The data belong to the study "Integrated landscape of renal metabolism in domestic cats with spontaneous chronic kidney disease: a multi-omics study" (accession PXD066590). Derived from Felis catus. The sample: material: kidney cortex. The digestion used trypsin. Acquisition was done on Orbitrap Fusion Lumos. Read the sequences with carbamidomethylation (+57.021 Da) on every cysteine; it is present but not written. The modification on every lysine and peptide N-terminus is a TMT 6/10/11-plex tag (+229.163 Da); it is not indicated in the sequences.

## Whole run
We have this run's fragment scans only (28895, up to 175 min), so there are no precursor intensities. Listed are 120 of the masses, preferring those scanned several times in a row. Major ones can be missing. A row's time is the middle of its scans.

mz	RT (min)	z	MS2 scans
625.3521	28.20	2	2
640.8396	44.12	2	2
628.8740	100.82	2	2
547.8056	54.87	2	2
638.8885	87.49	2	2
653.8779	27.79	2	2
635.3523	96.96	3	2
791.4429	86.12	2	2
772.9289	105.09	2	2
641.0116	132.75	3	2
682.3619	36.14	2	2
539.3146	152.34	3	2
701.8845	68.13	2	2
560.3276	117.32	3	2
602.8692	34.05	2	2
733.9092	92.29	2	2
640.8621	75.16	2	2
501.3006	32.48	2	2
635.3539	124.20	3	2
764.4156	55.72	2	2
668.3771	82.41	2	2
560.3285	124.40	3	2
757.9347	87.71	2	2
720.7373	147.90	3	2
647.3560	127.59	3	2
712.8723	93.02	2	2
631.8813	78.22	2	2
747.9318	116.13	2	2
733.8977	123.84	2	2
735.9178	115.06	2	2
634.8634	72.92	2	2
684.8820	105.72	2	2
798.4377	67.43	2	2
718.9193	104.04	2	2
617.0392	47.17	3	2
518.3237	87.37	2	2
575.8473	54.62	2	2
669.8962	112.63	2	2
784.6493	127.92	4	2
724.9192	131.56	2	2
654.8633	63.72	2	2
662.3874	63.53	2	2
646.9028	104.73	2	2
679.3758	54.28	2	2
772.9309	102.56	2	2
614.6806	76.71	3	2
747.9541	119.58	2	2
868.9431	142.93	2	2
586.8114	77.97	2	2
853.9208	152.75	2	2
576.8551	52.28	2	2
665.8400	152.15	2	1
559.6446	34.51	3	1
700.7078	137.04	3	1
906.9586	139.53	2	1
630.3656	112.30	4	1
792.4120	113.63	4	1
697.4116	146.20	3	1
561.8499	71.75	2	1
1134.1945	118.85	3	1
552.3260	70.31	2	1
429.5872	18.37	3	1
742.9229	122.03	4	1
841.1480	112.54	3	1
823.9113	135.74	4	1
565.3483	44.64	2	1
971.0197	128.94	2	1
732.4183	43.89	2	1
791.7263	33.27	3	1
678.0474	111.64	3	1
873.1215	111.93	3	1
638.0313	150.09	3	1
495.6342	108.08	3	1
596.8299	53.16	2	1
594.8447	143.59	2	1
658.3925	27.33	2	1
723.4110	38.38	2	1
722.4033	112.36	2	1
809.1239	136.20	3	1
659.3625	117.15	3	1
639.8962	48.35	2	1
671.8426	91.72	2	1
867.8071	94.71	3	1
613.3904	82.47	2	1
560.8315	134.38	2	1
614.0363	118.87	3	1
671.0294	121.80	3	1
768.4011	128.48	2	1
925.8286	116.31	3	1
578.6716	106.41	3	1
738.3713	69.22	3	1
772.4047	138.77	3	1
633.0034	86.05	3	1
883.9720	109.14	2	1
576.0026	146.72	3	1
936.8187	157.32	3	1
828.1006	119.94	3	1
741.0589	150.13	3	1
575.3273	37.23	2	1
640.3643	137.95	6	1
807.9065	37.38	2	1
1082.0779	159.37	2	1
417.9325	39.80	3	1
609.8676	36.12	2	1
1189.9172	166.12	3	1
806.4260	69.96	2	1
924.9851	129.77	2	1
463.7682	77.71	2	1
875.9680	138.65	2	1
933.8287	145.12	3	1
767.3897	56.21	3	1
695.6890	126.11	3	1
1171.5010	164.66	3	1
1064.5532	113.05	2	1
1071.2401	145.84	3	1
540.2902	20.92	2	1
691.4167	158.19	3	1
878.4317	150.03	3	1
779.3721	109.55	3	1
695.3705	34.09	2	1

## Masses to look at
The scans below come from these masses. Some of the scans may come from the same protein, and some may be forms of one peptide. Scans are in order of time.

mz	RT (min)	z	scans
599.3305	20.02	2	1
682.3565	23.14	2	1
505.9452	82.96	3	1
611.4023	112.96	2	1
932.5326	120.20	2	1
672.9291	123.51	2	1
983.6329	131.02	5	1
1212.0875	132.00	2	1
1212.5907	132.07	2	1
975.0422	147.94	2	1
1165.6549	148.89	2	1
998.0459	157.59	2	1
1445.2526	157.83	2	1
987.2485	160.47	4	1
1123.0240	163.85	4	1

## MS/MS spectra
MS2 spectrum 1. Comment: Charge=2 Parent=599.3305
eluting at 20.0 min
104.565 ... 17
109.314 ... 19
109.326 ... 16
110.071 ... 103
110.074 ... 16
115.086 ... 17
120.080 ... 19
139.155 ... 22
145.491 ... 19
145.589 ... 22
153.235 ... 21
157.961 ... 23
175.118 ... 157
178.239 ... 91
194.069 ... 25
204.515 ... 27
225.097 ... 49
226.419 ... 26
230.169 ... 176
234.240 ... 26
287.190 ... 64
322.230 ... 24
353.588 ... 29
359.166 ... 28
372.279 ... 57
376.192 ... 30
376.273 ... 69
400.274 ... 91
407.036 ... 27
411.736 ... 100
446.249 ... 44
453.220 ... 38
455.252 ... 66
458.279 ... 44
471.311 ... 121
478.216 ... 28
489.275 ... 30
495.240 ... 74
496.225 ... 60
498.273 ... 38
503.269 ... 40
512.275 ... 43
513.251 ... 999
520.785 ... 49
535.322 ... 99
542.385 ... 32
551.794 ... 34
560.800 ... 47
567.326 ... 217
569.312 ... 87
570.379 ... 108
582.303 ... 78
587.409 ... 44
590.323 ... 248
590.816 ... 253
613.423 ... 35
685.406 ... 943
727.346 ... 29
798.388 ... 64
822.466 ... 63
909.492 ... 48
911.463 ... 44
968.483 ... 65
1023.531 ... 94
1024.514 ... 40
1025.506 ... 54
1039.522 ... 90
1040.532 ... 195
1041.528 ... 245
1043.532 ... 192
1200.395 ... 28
Call: GLAVDHSNR
Reliability: very strong
Protein: EGF-like domain-containing protein (LRP2, A0ABI8A380)
Fragment matches: y1 = 175.118 | y3 = 376.192 | y4 = 513.251 | y6 = 727.346 | y7 = 798.388 | y8 = 911.463 | b1 = 287.190 | b2 = 400.274 | b3 = 471.311 | b4 = 570.379 | b5 = 685.406 | b6 = 822.466 | b6(2+) = 411.736 | b7 = 909.492 | b7(2+) = 455.252 | b8 = 1023.531 | b8(2+) = 512.275 | y3-NH3 = 359.166 | y4-H2O = 495.240 | y4-NH3 = 496.225 | b7-H2O(2+) = 446.249 | b8-H2O(2+) = 503.269 | a2 = 372.279 | a4 = 542.385 | precursor-H2O(2+) = 590.323 | precursor-NH3(2+) = 590.816 | internal HS = 225.097 | imm. H = 110.071 | whole tag = 230.169

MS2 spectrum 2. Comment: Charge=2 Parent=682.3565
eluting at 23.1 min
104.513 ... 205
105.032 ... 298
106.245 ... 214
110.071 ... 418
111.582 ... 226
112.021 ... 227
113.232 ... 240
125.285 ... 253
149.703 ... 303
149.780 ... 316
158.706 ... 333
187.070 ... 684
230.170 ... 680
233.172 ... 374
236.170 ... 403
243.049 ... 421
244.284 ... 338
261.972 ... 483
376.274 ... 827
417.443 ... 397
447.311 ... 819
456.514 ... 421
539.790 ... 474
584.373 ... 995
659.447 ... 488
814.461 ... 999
Call: unknown

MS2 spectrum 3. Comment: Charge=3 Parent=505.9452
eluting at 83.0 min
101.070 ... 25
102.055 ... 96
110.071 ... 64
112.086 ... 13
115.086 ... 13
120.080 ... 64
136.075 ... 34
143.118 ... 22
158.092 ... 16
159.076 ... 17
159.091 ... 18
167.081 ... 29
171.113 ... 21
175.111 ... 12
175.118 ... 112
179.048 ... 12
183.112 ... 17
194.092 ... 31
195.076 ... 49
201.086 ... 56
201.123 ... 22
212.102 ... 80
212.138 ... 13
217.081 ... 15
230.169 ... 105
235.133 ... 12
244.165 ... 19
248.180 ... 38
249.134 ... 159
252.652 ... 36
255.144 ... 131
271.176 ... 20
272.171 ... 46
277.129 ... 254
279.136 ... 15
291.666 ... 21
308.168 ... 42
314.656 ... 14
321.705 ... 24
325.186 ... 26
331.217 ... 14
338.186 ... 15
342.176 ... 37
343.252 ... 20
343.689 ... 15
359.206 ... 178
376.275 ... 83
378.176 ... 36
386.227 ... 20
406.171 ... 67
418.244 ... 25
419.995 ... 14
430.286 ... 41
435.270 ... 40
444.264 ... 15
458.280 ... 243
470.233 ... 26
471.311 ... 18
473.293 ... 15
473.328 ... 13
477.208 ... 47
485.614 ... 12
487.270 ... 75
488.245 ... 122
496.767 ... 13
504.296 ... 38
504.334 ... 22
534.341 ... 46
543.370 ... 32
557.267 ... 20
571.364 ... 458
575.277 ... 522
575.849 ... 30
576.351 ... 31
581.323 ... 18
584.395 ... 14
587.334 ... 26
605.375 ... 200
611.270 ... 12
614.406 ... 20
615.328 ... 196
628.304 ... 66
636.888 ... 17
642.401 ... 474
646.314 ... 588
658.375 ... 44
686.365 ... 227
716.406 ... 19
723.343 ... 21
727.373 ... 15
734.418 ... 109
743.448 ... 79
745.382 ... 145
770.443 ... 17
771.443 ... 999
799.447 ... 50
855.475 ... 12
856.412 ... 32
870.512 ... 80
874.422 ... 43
Call: EVLAEVASESPR
Reliability: very strong
Protein: Na(+)/H(+) exchange regulatory cofactor NHE-RF (SLC9A3R1, A0ABI8AF27)
Fragment matches: y1 = 175.118 | y2 = 272.171 | y4 = 488.245 | y5 = 575.277 | y6 = 646.314 | y7 = 745.382 | y8 = 874.422 | b2 = 458.280 | b3 = 571.364 | b4 = 642.401 | b5 = 771.443 | b6 = 870.512 | y1-NH3 = 158.092 | y2-NH3 = 255.144 | y3-NH3 = 342.176 | y4-H2O = 470.233 | y5-H2O = 557.267 | y5-H2O(2+) = 279.136 | y6-H2O = 628.304 | y6-H2O(2+) = 314.656 | y7-H2O = 727.373 | y8-H2O = 856.412 | a1 = 331.217 | a2 = 430.286 | a3 = 543.370 | a4 = 614.406 | a5 = 743.448 | internal VA-CO = 143.118 | internal AS = 159.076 | internal VA = 171.113 | internal AE = 201.086 | internal SE = 217.081 | imm. E = 102.055 | imm. R-NH3 = 112.086 | whole tag = 230.169

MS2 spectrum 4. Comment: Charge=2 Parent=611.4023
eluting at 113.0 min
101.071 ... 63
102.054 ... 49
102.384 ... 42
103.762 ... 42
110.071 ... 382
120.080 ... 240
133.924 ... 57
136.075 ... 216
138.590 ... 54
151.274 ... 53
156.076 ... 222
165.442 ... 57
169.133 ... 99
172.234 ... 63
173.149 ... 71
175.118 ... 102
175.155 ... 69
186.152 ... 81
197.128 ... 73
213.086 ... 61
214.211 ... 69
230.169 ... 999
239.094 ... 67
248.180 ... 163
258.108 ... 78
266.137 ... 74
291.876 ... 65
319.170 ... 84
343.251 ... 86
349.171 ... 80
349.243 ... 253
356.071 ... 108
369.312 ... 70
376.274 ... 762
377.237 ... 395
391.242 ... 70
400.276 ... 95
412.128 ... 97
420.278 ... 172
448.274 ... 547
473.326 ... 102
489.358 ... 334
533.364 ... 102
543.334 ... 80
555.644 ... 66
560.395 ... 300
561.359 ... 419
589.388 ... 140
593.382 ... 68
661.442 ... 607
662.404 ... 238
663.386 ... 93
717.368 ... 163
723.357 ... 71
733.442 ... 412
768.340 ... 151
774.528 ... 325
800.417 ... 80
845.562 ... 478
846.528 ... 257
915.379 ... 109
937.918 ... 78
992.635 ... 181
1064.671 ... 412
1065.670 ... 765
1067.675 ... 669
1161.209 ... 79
Call: FAITAIK
Reliability: very strong
Protein: Small ribosomal subunit protein uS13 (A0ABI7VRD2)
Fragment matches: y1 = 376.274 | y2 = 489.358 | y3 = 560.395 | y4 = 661.442 | y5 = 774.528 | y6 = 845.562 | b1 = 377.237 | b2 = 448.274 | b3 = 561.359 | b4 = 662.404 | b5 = 733.442 | b6 = 846.528 | a1 = 349.243 | a2 = 420.278 | a3 = 533.364 | imm. F = 120.080 | whole tag = 230.169

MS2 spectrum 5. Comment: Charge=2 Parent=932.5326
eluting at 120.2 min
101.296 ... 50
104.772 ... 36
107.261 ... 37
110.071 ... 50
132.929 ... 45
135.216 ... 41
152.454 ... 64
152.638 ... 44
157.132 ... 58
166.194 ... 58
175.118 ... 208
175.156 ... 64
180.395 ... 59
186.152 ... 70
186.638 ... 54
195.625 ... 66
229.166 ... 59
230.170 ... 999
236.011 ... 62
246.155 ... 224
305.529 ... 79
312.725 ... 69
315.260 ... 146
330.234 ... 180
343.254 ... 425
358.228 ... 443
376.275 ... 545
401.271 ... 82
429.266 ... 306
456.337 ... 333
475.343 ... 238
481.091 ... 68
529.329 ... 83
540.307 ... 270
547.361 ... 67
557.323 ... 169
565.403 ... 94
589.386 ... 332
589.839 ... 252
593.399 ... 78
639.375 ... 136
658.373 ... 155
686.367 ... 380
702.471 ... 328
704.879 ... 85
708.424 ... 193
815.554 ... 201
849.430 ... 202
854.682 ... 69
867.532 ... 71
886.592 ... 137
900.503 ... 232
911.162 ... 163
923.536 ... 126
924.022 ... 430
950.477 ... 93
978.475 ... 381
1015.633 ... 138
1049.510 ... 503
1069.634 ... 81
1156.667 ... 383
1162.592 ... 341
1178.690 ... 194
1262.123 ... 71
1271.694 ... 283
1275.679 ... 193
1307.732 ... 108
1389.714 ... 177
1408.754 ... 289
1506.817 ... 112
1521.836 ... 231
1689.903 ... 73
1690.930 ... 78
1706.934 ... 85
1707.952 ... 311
Call: QAQEYEALLNVK
Reliability: very strong
Protein: IF rod domain-containing protein (KRT18, A0ABI8AM73)
Fragment matches: y1 = 376.275 | y2 = 475.343 | y3 = 589.386 | y4 = 702.471 | y5 = 815.554 | y6 = 886.592 | y7 = 1015.633 | y8 = 1178.690 | y9 = 1307.732 | b1 = 358.228 | b2 = 429.266 | b3 = 557.323 | b4 = 686.367 | b5 = 849.430 | b6 = 978.475 | b7 = 1049.510 | b8 = 1162.592 | b9 = 1275.679 | b10 = 1389.714 | a1 = 330.234 | a2 = 401.271 | a3 = 529.329 | a4 = 658.373 | a6 = 950.477 | precursor-NH3(2+) = 924.022 | whole tag = 230.170

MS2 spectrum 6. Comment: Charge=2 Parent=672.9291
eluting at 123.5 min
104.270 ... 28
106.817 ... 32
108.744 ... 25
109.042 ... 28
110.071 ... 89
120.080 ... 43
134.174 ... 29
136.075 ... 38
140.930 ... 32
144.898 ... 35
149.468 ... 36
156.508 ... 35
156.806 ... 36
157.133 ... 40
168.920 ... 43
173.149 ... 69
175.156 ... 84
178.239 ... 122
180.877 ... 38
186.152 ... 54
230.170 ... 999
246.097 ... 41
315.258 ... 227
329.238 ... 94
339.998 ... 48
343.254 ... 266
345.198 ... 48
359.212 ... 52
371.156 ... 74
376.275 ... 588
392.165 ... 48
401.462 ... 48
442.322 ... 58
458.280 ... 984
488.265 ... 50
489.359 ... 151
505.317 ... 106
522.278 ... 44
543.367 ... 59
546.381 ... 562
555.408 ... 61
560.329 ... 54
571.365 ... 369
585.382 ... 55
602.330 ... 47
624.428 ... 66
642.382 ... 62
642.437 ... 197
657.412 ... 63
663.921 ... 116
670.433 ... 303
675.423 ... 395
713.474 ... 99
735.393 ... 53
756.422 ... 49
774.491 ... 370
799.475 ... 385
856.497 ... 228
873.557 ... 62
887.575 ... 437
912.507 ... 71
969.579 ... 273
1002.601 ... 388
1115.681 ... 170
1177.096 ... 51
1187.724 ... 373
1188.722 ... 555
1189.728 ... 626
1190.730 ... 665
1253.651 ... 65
Call: IDIVEGIK
Reliability: very strong
Protein: Succinate--CoA ligase [ADP-forming] subunit beta, mitochondrial (SUCLA2, A0ABI7ZC75)
Fragment matches: y1 = 376.275 | y2 = 489.359 | y3 = 546.381 | y4 = 675.423 | y5 = 774.491 | y6 = 887.575 | y7 = 1002.601 | b1 = 343.254 | b2 = 458.280 | b3 = 571.365 | b4 = 670.433 | b5 = 799.475 | b6 = 856.497 | b7 = 969.579 | y4-H2O = 657.412 | a1 = 315.258 | a3 = 543.367 | a4 = 642.437 | precursor-H2O(2+) = 663.921 | whole tag = 230.170

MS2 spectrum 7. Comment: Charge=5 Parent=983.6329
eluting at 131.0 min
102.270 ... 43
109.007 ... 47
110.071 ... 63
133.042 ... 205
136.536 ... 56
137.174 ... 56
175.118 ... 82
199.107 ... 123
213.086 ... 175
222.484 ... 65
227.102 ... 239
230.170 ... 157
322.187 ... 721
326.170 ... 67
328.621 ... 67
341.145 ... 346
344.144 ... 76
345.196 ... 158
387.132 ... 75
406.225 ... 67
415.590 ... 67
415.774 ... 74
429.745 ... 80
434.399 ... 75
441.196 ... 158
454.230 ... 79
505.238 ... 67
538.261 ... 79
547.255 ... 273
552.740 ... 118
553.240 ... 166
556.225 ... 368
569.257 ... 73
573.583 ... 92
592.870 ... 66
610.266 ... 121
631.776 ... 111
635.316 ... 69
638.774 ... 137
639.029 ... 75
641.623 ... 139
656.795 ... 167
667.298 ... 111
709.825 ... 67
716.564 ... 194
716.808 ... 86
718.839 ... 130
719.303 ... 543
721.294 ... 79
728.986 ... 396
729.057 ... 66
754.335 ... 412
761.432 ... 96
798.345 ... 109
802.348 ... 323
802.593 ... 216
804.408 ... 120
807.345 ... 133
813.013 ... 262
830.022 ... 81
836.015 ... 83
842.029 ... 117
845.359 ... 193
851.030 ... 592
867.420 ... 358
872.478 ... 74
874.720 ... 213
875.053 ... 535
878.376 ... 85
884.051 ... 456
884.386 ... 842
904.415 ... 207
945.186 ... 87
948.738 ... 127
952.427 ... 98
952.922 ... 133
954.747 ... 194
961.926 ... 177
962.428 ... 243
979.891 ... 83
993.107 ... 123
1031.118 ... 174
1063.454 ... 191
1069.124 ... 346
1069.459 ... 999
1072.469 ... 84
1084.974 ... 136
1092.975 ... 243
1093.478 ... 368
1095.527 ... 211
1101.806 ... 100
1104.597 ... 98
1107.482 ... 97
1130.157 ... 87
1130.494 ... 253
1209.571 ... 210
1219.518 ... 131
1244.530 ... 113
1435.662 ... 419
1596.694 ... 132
Call: DSDGDGRGDACKDDFDHDNVPDIDDICPENIDISETDFR isolated at M+1
Reliability: weak
Next best: DSDGDGRGDACKDDFDHDN[Deamidated]VPDIDDICPENIDISETDFR (very weak)
Protein: Thrombospondin 1 (THBS1, A0ABI7YQD1), if the peptide is right
Fragment matches, assuming the first: y1 = 175.118 | y2 = 322.187 | y4 = 538.261 | y5 = 667.298 | y6 = 754.335 | y7 = 867.420 | y9 = 1095.527 | y10 = 1209.571 | y12 = 1435.662 | y13(2+) = 798.345 | y24(3+) = 948.738 | b1 = 345.196 | b3 = 547.255 | b5 = 719.303 | b9(2+) = 552.740 | b13(2+) = 904.415 | b14(2+) = 961.926 | b14(3+) = 641.623 | b16(2+) = 1092.975 | b16(3+) = 728.986 | b18(3+) = 813.013 | b19(3+) = 851.030 | b20(3+) = 884.051 | b22(3+) = 954.747 | b25(3+) = 1069.124 | y12-NH3(2+) = 709.825 | b14-H2O(2+) = 952.922 | internal PDI = 326.170 | internal PEN = 341.145 | internal DID = 344.144 | internal CPE = 387.132 | internal PDID = 441.196 | internal PENI = 454.230 | internal PDIDD = 556.225 | internal PENID = 569.257 | imm. H = 110.071 | imm. C(cam) = 133.042 | whole tag = 230.170 | b9(2+) M+1 = 553.240 | b20(3+) M+1 = 884.386 | b14(2+) M+1 = 962.428 | b25(3+) M+1 = 1069.459 | b16(2+) M+1 = 1093.478

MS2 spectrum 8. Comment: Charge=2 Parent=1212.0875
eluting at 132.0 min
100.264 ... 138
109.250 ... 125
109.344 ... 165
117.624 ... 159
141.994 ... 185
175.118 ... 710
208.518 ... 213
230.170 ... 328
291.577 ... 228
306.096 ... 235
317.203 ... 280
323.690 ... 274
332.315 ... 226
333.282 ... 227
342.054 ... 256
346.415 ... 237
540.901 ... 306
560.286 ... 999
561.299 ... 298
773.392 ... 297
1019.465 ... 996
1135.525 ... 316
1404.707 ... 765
Call: SGADVNMDIGVSGFGPESAIDR
Reliability: strong
Protein: EGF-like domain-containing protein (LRP2, A0ABI8A380)
Fragment matches: y1 = 175.118 | y5 = 561.299 | y11 = 1135.525 | y14 = 1404.707 | b1 = 317.203 | b4 = 560.286 | b6 = 773.392 | b8 = 1019.465 | whole tag = 230.170

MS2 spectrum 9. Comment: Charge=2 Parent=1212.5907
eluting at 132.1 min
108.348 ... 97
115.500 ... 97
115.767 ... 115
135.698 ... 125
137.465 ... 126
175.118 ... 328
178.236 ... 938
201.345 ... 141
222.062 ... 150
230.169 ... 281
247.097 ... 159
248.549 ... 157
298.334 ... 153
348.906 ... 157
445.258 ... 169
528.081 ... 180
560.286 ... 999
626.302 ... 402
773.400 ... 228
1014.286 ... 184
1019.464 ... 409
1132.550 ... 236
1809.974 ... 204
Call: SGADVNMDIGVSGFGPESAIDR isolated at M+1
Reliability: strong
Protein: EGF-like domain-containing protein (LRP2, A0ABI8A380)
Fragment matches: y1 = 175.118 | b3 = 445.258 | b4 = 560.286 | b6 = 773.400 | b8 = 1019.464 | b9 = 1132.550 | whole tag = 230.169

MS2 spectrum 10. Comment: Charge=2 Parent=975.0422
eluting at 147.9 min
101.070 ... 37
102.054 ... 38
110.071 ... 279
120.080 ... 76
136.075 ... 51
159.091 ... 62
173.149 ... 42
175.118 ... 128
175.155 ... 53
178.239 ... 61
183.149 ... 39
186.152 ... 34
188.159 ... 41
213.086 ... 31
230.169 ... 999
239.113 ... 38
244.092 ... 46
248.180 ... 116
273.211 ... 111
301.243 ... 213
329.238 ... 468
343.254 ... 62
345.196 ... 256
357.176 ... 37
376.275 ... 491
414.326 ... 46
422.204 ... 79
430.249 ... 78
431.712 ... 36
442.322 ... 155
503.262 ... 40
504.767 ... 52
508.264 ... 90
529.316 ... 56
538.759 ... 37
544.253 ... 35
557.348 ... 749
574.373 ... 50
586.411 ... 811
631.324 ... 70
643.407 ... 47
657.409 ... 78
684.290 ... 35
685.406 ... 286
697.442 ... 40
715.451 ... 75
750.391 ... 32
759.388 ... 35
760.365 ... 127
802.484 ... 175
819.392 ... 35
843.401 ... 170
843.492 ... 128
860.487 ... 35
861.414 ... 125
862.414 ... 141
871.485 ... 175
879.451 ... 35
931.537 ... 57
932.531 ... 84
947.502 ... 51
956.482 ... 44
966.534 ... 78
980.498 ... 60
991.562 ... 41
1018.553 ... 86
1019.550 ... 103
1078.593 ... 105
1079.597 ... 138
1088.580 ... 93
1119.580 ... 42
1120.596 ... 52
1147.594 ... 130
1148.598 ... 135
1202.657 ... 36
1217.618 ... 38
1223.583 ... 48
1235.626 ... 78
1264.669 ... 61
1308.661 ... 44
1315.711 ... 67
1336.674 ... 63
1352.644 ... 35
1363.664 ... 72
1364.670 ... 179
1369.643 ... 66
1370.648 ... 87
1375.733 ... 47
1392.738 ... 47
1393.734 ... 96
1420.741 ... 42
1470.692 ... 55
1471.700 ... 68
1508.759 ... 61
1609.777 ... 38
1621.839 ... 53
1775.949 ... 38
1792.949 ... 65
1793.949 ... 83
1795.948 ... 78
Call: VLDQWFESEPLK
Reliability: very strong
Protein: Pyridine nucleotide-disulfide oxidoreductase domain-containing protein 2 (PYROXD2, A0ABI7YAR8)
Fragment matches: y1 = 376.275 | y3 = 586.411 | y4 = 715.451 | y5 = 802.484 | y7 = 1078.593 | y8 = 1264.669 | y9 = 1392.738 | b1 = 329.238 | b2 = 442.322 | b3 = 557.348 | b4 = 685.406 | b5 = 871.485 | b6 = 1018.553 | b7 = 1147.594 | b9 = 1363.664 | y4-H2O = 697.442 | a1 = 301.243 | a2 = 414.326 | a4 = 657.409 | a5 = 843.492 | precursor-NH3(2+) = 966.534 | internal DQ = 244.092 | internal LDQ = 357.176 | imm. Q = 101.070 | imm. E = 102.054 | imm. F = 120.080 | imm. W = 159.091 | whole tag = 230.169 | b6 M+1 = 1019.550 | y7 M+1 = 1079.597 | b7 M+1 = 1148.598

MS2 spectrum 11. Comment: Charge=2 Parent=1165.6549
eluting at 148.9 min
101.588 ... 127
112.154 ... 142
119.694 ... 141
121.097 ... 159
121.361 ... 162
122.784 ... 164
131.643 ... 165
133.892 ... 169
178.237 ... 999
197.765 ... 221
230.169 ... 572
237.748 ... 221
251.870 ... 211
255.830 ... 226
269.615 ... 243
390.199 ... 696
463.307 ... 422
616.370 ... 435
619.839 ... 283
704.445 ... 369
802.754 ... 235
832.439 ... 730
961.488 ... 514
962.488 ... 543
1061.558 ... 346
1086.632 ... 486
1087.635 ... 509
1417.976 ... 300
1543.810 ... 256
Call: CIITDEVLAPAVDAVASK
Reliability: strong
Protein: medium-chain acyl-CoA ligase (ACSM3, A0ABI7Z0V5)
Fragment matches: y2 = 463.307 | y5 = 704.445 | y9 = 1086.632 | b1 = 390.199 | b3 = 616.370 | b5 = 832.439 | b6 = 961.488 | whole tag = 230.169 | b6 M+1 = 962.488 | y9 M+1 = 1087.635

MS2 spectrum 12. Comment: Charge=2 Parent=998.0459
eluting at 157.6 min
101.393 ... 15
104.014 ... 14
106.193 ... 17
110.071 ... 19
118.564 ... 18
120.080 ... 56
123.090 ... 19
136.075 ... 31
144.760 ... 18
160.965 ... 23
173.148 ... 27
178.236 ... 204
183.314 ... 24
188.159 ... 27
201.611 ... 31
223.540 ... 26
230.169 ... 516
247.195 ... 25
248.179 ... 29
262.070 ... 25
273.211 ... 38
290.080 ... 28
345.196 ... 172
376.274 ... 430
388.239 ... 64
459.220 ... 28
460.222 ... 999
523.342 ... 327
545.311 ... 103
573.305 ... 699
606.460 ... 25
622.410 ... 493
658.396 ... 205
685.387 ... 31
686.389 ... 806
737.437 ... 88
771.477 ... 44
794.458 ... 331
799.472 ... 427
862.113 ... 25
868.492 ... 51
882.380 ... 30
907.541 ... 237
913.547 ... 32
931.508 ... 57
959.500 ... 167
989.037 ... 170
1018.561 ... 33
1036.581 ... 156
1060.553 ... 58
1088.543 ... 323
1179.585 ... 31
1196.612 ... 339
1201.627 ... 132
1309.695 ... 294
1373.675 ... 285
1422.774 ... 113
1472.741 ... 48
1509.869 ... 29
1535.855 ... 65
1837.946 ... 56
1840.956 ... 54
Call: DDLIICEIGDVFK
Reliability: very strong
Protein: POTRA domain-containing protein (SAMM50, A0ABI7YF38)
Fragment matches: y1 = 376.274 | y2 = 523.342 | y3 = 622.410 | y4 = 737.437 | y5 = 794.458 | y6 = 907.541 | y7 = 1036.581 | y8 = 1196.612 | y9 = 1309.695 | y10 = 1422.774 | y11 = 1535.855 | b1 = 345.196 | b2 = 460.222 | b3 = 573.305 | b4 = 686.389 | b5 = 799.472 | b6 = 959.500 | b7 = 1088.543 | b8 = 1201.627 | b10 = 1373.675 | b11 = 1472.741 | y8-NH3 = 1179.585 | a3 = 545.311 | a4 = 658.396 | a5 = 771.477 | a6 = 931.508 | a7 = 1060.553 | precursor-H2O(2+) = 989.037 | internal CE = 290.080 | imm. F = 120.080 | whole tag = 230.169

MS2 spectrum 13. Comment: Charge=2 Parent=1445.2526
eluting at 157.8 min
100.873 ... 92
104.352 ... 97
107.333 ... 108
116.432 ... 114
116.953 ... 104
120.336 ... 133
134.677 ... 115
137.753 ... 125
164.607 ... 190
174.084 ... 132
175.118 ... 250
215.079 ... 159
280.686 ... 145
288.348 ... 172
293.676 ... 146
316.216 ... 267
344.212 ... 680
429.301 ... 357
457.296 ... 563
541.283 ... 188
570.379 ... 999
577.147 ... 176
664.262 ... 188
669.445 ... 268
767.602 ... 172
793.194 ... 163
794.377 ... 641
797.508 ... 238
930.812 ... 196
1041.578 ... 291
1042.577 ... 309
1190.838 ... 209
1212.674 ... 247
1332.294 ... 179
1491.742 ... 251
Call: NILVQEDLGWPTGLTIDYLNNDR isolated at M+1
Reliability: strong
Protein: EGF-like domain-containing protein (LRP2, A0ABI8A380)
Fragment matches: y1 = 175.118 | y6 = 794.377 | y13 = 1491.742 | b1 = 344.212 | b2 = 457.296 | b3 = 570.379 | b4 = 669.445 | b5 = 797.508 | b7 = 1041.578 | a1 = 316.216 | a2 = 429.301 | b7 M+1 = 1042.577

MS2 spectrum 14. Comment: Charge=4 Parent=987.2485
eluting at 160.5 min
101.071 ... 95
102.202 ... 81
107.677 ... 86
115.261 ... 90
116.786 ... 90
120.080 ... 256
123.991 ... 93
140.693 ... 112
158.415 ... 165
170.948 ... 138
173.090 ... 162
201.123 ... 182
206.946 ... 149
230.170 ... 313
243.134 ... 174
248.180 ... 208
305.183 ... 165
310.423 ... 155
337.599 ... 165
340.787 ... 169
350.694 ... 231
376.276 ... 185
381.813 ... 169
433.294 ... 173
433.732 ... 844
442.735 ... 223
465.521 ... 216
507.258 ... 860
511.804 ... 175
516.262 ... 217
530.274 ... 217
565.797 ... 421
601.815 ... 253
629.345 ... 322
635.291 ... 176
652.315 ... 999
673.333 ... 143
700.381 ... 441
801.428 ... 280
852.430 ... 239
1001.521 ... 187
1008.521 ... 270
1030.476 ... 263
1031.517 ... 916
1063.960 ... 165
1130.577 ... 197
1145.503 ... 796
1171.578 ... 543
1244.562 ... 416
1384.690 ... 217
Call: GENVATTEVAEALESLDFVQEVNVYGVTVPGHEGR isolated at M+1
Reliability: strong
Protein: long-chain-fatty-acid--CoA ligase (SLC27A3, A0ABI7WR26)
Fragment matches: y6 = 652.315 | y8 = 852.430 | y10 = 1008.521 | y11 = 1171.578 | y13 = 1384.690 | b3 = 530.274 | b4 = 629.345 | b5 = 700.381 | b6 = 801.428 | b8 = 1031.517 | b9 = 1130.577 | y6-NH3 = 635.291 | imm. Q = 101.071 | imm. F = 120.080 | whole tag = 230.170

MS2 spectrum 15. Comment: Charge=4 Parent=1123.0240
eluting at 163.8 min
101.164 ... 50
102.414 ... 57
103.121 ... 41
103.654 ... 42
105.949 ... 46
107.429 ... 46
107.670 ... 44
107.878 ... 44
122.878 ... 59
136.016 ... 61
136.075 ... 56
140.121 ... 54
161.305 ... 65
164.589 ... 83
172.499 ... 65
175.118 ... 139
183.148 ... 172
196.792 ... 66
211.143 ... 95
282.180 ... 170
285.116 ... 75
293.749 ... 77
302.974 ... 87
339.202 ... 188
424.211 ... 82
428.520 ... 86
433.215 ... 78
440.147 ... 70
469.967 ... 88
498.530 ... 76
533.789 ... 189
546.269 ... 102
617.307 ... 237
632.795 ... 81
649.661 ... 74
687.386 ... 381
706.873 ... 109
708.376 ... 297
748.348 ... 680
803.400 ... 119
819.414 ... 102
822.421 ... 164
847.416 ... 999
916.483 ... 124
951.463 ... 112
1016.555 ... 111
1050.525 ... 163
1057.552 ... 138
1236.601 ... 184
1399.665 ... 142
Call: SNDAMVPIAGIMN[Deamidated]GYDVEFDDSEQFIYWVENPGEIHR isolated at M+1
Reliability: moderate
Next best: SNDAMVPIAGIMNGYDVEFDDSEQFIYWVENPGEIHR isolated at M+2 (very weak)
Either deamidation, or the instrument picked a heavier isotope.
Protein: EGF-like domain-containing protein (LRP2, A0ABI8A380)
Fragment matches, assuming the first: y1 = 175.118 | y6 = 708.376 | y7 = 822.421 | y8 = 951.463 | y9 = 1050.525 | y10 = 1236.601 | y11 = 1399.665 | b3 = 546.269 | b4 = 617.307 | b5 = 748.348 | b6 = 847.416 | b8 = 1057.552 | a6 = 819.414 | internal PI-CO = 183.148 | internal PI = 211.143 | internal PIA = 282.180 | internal PIAG = 339.202 | imm. Y = 136.075

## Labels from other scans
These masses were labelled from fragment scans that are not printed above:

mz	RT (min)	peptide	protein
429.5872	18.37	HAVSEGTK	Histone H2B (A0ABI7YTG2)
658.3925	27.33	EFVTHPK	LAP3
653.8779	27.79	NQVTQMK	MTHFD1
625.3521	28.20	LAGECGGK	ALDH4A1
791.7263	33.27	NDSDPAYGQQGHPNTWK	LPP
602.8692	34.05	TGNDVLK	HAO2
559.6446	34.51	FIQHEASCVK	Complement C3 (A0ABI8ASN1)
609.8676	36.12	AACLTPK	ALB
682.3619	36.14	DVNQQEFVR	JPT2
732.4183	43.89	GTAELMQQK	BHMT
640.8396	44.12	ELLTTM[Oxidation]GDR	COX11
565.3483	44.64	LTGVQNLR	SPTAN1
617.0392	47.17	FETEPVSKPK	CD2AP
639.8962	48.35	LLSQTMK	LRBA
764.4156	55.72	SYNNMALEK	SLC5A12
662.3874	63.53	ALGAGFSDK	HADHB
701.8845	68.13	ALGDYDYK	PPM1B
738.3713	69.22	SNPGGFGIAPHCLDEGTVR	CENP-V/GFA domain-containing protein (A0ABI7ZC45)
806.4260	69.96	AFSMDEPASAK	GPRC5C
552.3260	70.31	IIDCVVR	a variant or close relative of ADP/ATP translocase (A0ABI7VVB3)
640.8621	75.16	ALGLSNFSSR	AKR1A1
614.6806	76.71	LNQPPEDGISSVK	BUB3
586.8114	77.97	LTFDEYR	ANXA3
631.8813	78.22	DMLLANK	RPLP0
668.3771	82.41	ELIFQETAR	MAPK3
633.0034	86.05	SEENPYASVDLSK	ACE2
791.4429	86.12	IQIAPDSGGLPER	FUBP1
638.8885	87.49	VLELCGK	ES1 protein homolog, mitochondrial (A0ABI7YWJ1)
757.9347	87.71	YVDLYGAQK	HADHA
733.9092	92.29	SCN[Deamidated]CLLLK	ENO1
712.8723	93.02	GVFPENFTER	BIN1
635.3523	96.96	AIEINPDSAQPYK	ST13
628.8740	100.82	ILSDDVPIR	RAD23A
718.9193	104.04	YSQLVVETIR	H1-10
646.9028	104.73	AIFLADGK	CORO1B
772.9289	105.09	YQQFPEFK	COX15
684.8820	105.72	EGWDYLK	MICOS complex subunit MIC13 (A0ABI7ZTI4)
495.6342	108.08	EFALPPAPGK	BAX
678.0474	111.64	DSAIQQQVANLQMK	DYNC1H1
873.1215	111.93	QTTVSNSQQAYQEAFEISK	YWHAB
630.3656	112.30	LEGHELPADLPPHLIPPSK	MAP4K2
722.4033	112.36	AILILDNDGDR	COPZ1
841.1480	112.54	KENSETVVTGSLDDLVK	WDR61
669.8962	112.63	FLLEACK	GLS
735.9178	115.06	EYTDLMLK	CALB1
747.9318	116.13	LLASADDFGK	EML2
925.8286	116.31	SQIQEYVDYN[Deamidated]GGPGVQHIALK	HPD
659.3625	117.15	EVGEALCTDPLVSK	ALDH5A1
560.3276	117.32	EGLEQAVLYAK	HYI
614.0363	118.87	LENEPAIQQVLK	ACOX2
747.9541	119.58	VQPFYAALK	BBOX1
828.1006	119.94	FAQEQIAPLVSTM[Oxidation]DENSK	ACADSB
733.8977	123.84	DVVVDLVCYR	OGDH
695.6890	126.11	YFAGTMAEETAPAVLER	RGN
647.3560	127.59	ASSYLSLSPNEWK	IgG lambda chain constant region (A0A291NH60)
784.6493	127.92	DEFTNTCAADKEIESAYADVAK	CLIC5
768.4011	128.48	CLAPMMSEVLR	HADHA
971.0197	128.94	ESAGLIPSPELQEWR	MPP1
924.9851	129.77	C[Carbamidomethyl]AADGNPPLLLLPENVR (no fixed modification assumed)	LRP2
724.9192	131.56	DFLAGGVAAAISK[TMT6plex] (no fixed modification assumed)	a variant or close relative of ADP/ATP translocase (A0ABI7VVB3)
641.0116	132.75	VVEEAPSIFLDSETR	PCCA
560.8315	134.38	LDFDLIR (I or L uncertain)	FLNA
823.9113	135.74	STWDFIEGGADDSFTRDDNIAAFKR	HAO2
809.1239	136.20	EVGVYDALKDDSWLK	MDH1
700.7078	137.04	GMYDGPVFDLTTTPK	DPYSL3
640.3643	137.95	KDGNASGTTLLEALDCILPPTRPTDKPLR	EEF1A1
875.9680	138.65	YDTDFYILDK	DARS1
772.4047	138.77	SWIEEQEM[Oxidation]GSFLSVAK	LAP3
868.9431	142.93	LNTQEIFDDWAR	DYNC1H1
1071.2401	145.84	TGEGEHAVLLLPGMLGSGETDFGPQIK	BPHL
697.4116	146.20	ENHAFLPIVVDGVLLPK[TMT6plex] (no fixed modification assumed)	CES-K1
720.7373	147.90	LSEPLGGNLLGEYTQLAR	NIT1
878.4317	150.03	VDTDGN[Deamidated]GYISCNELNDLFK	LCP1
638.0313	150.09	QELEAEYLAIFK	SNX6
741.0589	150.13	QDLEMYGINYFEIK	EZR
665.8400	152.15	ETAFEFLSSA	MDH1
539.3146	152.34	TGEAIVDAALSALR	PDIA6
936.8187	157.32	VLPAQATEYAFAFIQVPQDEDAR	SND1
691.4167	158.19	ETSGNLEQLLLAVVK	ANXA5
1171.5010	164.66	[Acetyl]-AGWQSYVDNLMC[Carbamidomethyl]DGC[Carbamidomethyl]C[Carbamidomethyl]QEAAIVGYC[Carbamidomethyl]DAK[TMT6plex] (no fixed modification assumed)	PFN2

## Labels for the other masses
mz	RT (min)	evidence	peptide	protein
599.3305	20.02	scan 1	GLAVDHSNR	LRP2
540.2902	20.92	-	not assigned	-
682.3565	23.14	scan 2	not assigned	-
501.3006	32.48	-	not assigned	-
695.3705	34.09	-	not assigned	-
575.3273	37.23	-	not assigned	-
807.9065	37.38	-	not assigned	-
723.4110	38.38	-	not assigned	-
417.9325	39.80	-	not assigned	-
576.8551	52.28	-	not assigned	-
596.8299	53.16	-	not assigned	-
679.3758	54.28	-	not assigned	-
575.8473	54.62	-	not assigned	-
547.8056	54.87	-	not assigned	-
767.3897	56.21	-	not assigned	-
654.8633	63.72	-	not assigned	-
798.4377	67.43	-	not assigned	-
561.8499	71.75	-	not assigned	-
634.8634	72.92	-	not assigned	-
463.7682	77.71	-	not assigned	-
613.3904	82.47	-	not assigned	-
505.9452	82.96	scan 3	EVLAEVASESPR	SLC9A3R1
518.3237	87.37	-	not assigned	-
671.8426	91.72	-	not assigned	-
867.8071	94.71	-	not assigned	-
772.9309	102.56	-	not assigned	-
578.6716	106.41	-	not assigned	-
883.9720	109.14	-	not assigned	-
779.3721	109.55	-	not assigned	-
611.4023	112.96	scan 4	FAITAIK	Small ribosomal subunit protein uS13 (A0ABI7VRD2)
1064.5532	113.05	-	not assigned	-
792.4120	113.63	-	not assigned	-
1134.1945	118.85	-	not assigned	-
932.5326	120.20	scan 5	QAQEYEALLNVK	KRT18
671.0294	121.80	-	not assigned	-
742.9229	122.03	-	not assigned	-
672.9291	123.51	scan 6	IDIVEGIK	SUCLA2
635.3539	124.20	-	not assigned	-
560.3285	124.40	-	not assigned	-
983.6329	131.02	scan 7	DSDGDGRGDACKDDFDHDNVPDIDDICPENIDISETDFR isolated at M+1 (uncertain)	THBS1, if the peptide is right
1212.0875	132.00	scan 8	SGADVNMDIGVSGFGPESAIDR	LRP2
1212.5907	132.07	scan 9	SGADVNMDIGVSGFGPESAIDR isolated at M+1	LRP2
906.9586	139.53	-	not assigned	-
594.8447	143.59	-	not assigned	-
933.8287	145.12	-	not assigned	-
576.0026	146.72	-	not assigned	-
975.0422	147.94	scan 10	VLDQWFESEPLK	PYROXD2
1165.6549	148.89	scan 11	CIITDEVLAPAVDAVASK	ACSM3
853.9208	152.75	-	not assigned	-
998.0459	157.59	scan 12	DDLIICEIGDVFK	SAMM50
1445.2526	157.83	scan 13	NILVQEDLGWPTGLTIDYLNNDR isolated at M+1	LRP2
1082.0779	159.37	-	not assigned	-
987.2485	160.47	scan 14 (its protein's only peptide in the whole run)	GENVATTEVAEALESLDFVQEVNVYGVTVPGHEGR isolated at M+1	SLC27A3 (rests on one peptide)
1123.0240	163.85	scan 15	SNDAMVPIAGIMN[Deamidated]GYDVEFDDSEQFIYWVENPGEIHR isolated at M+1 (uncertain)	LRP2
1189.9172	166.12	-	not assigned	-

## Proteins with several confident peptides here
- Scans 1, 8, 9, 13 and 15: 4 peptides of EGF-like domain-containing protein (LRP2, A0ABI8A380). These scans cover residues 1770-1806, 2239-2247, 4219-4241 and 4478-4499 of its 4651 residues.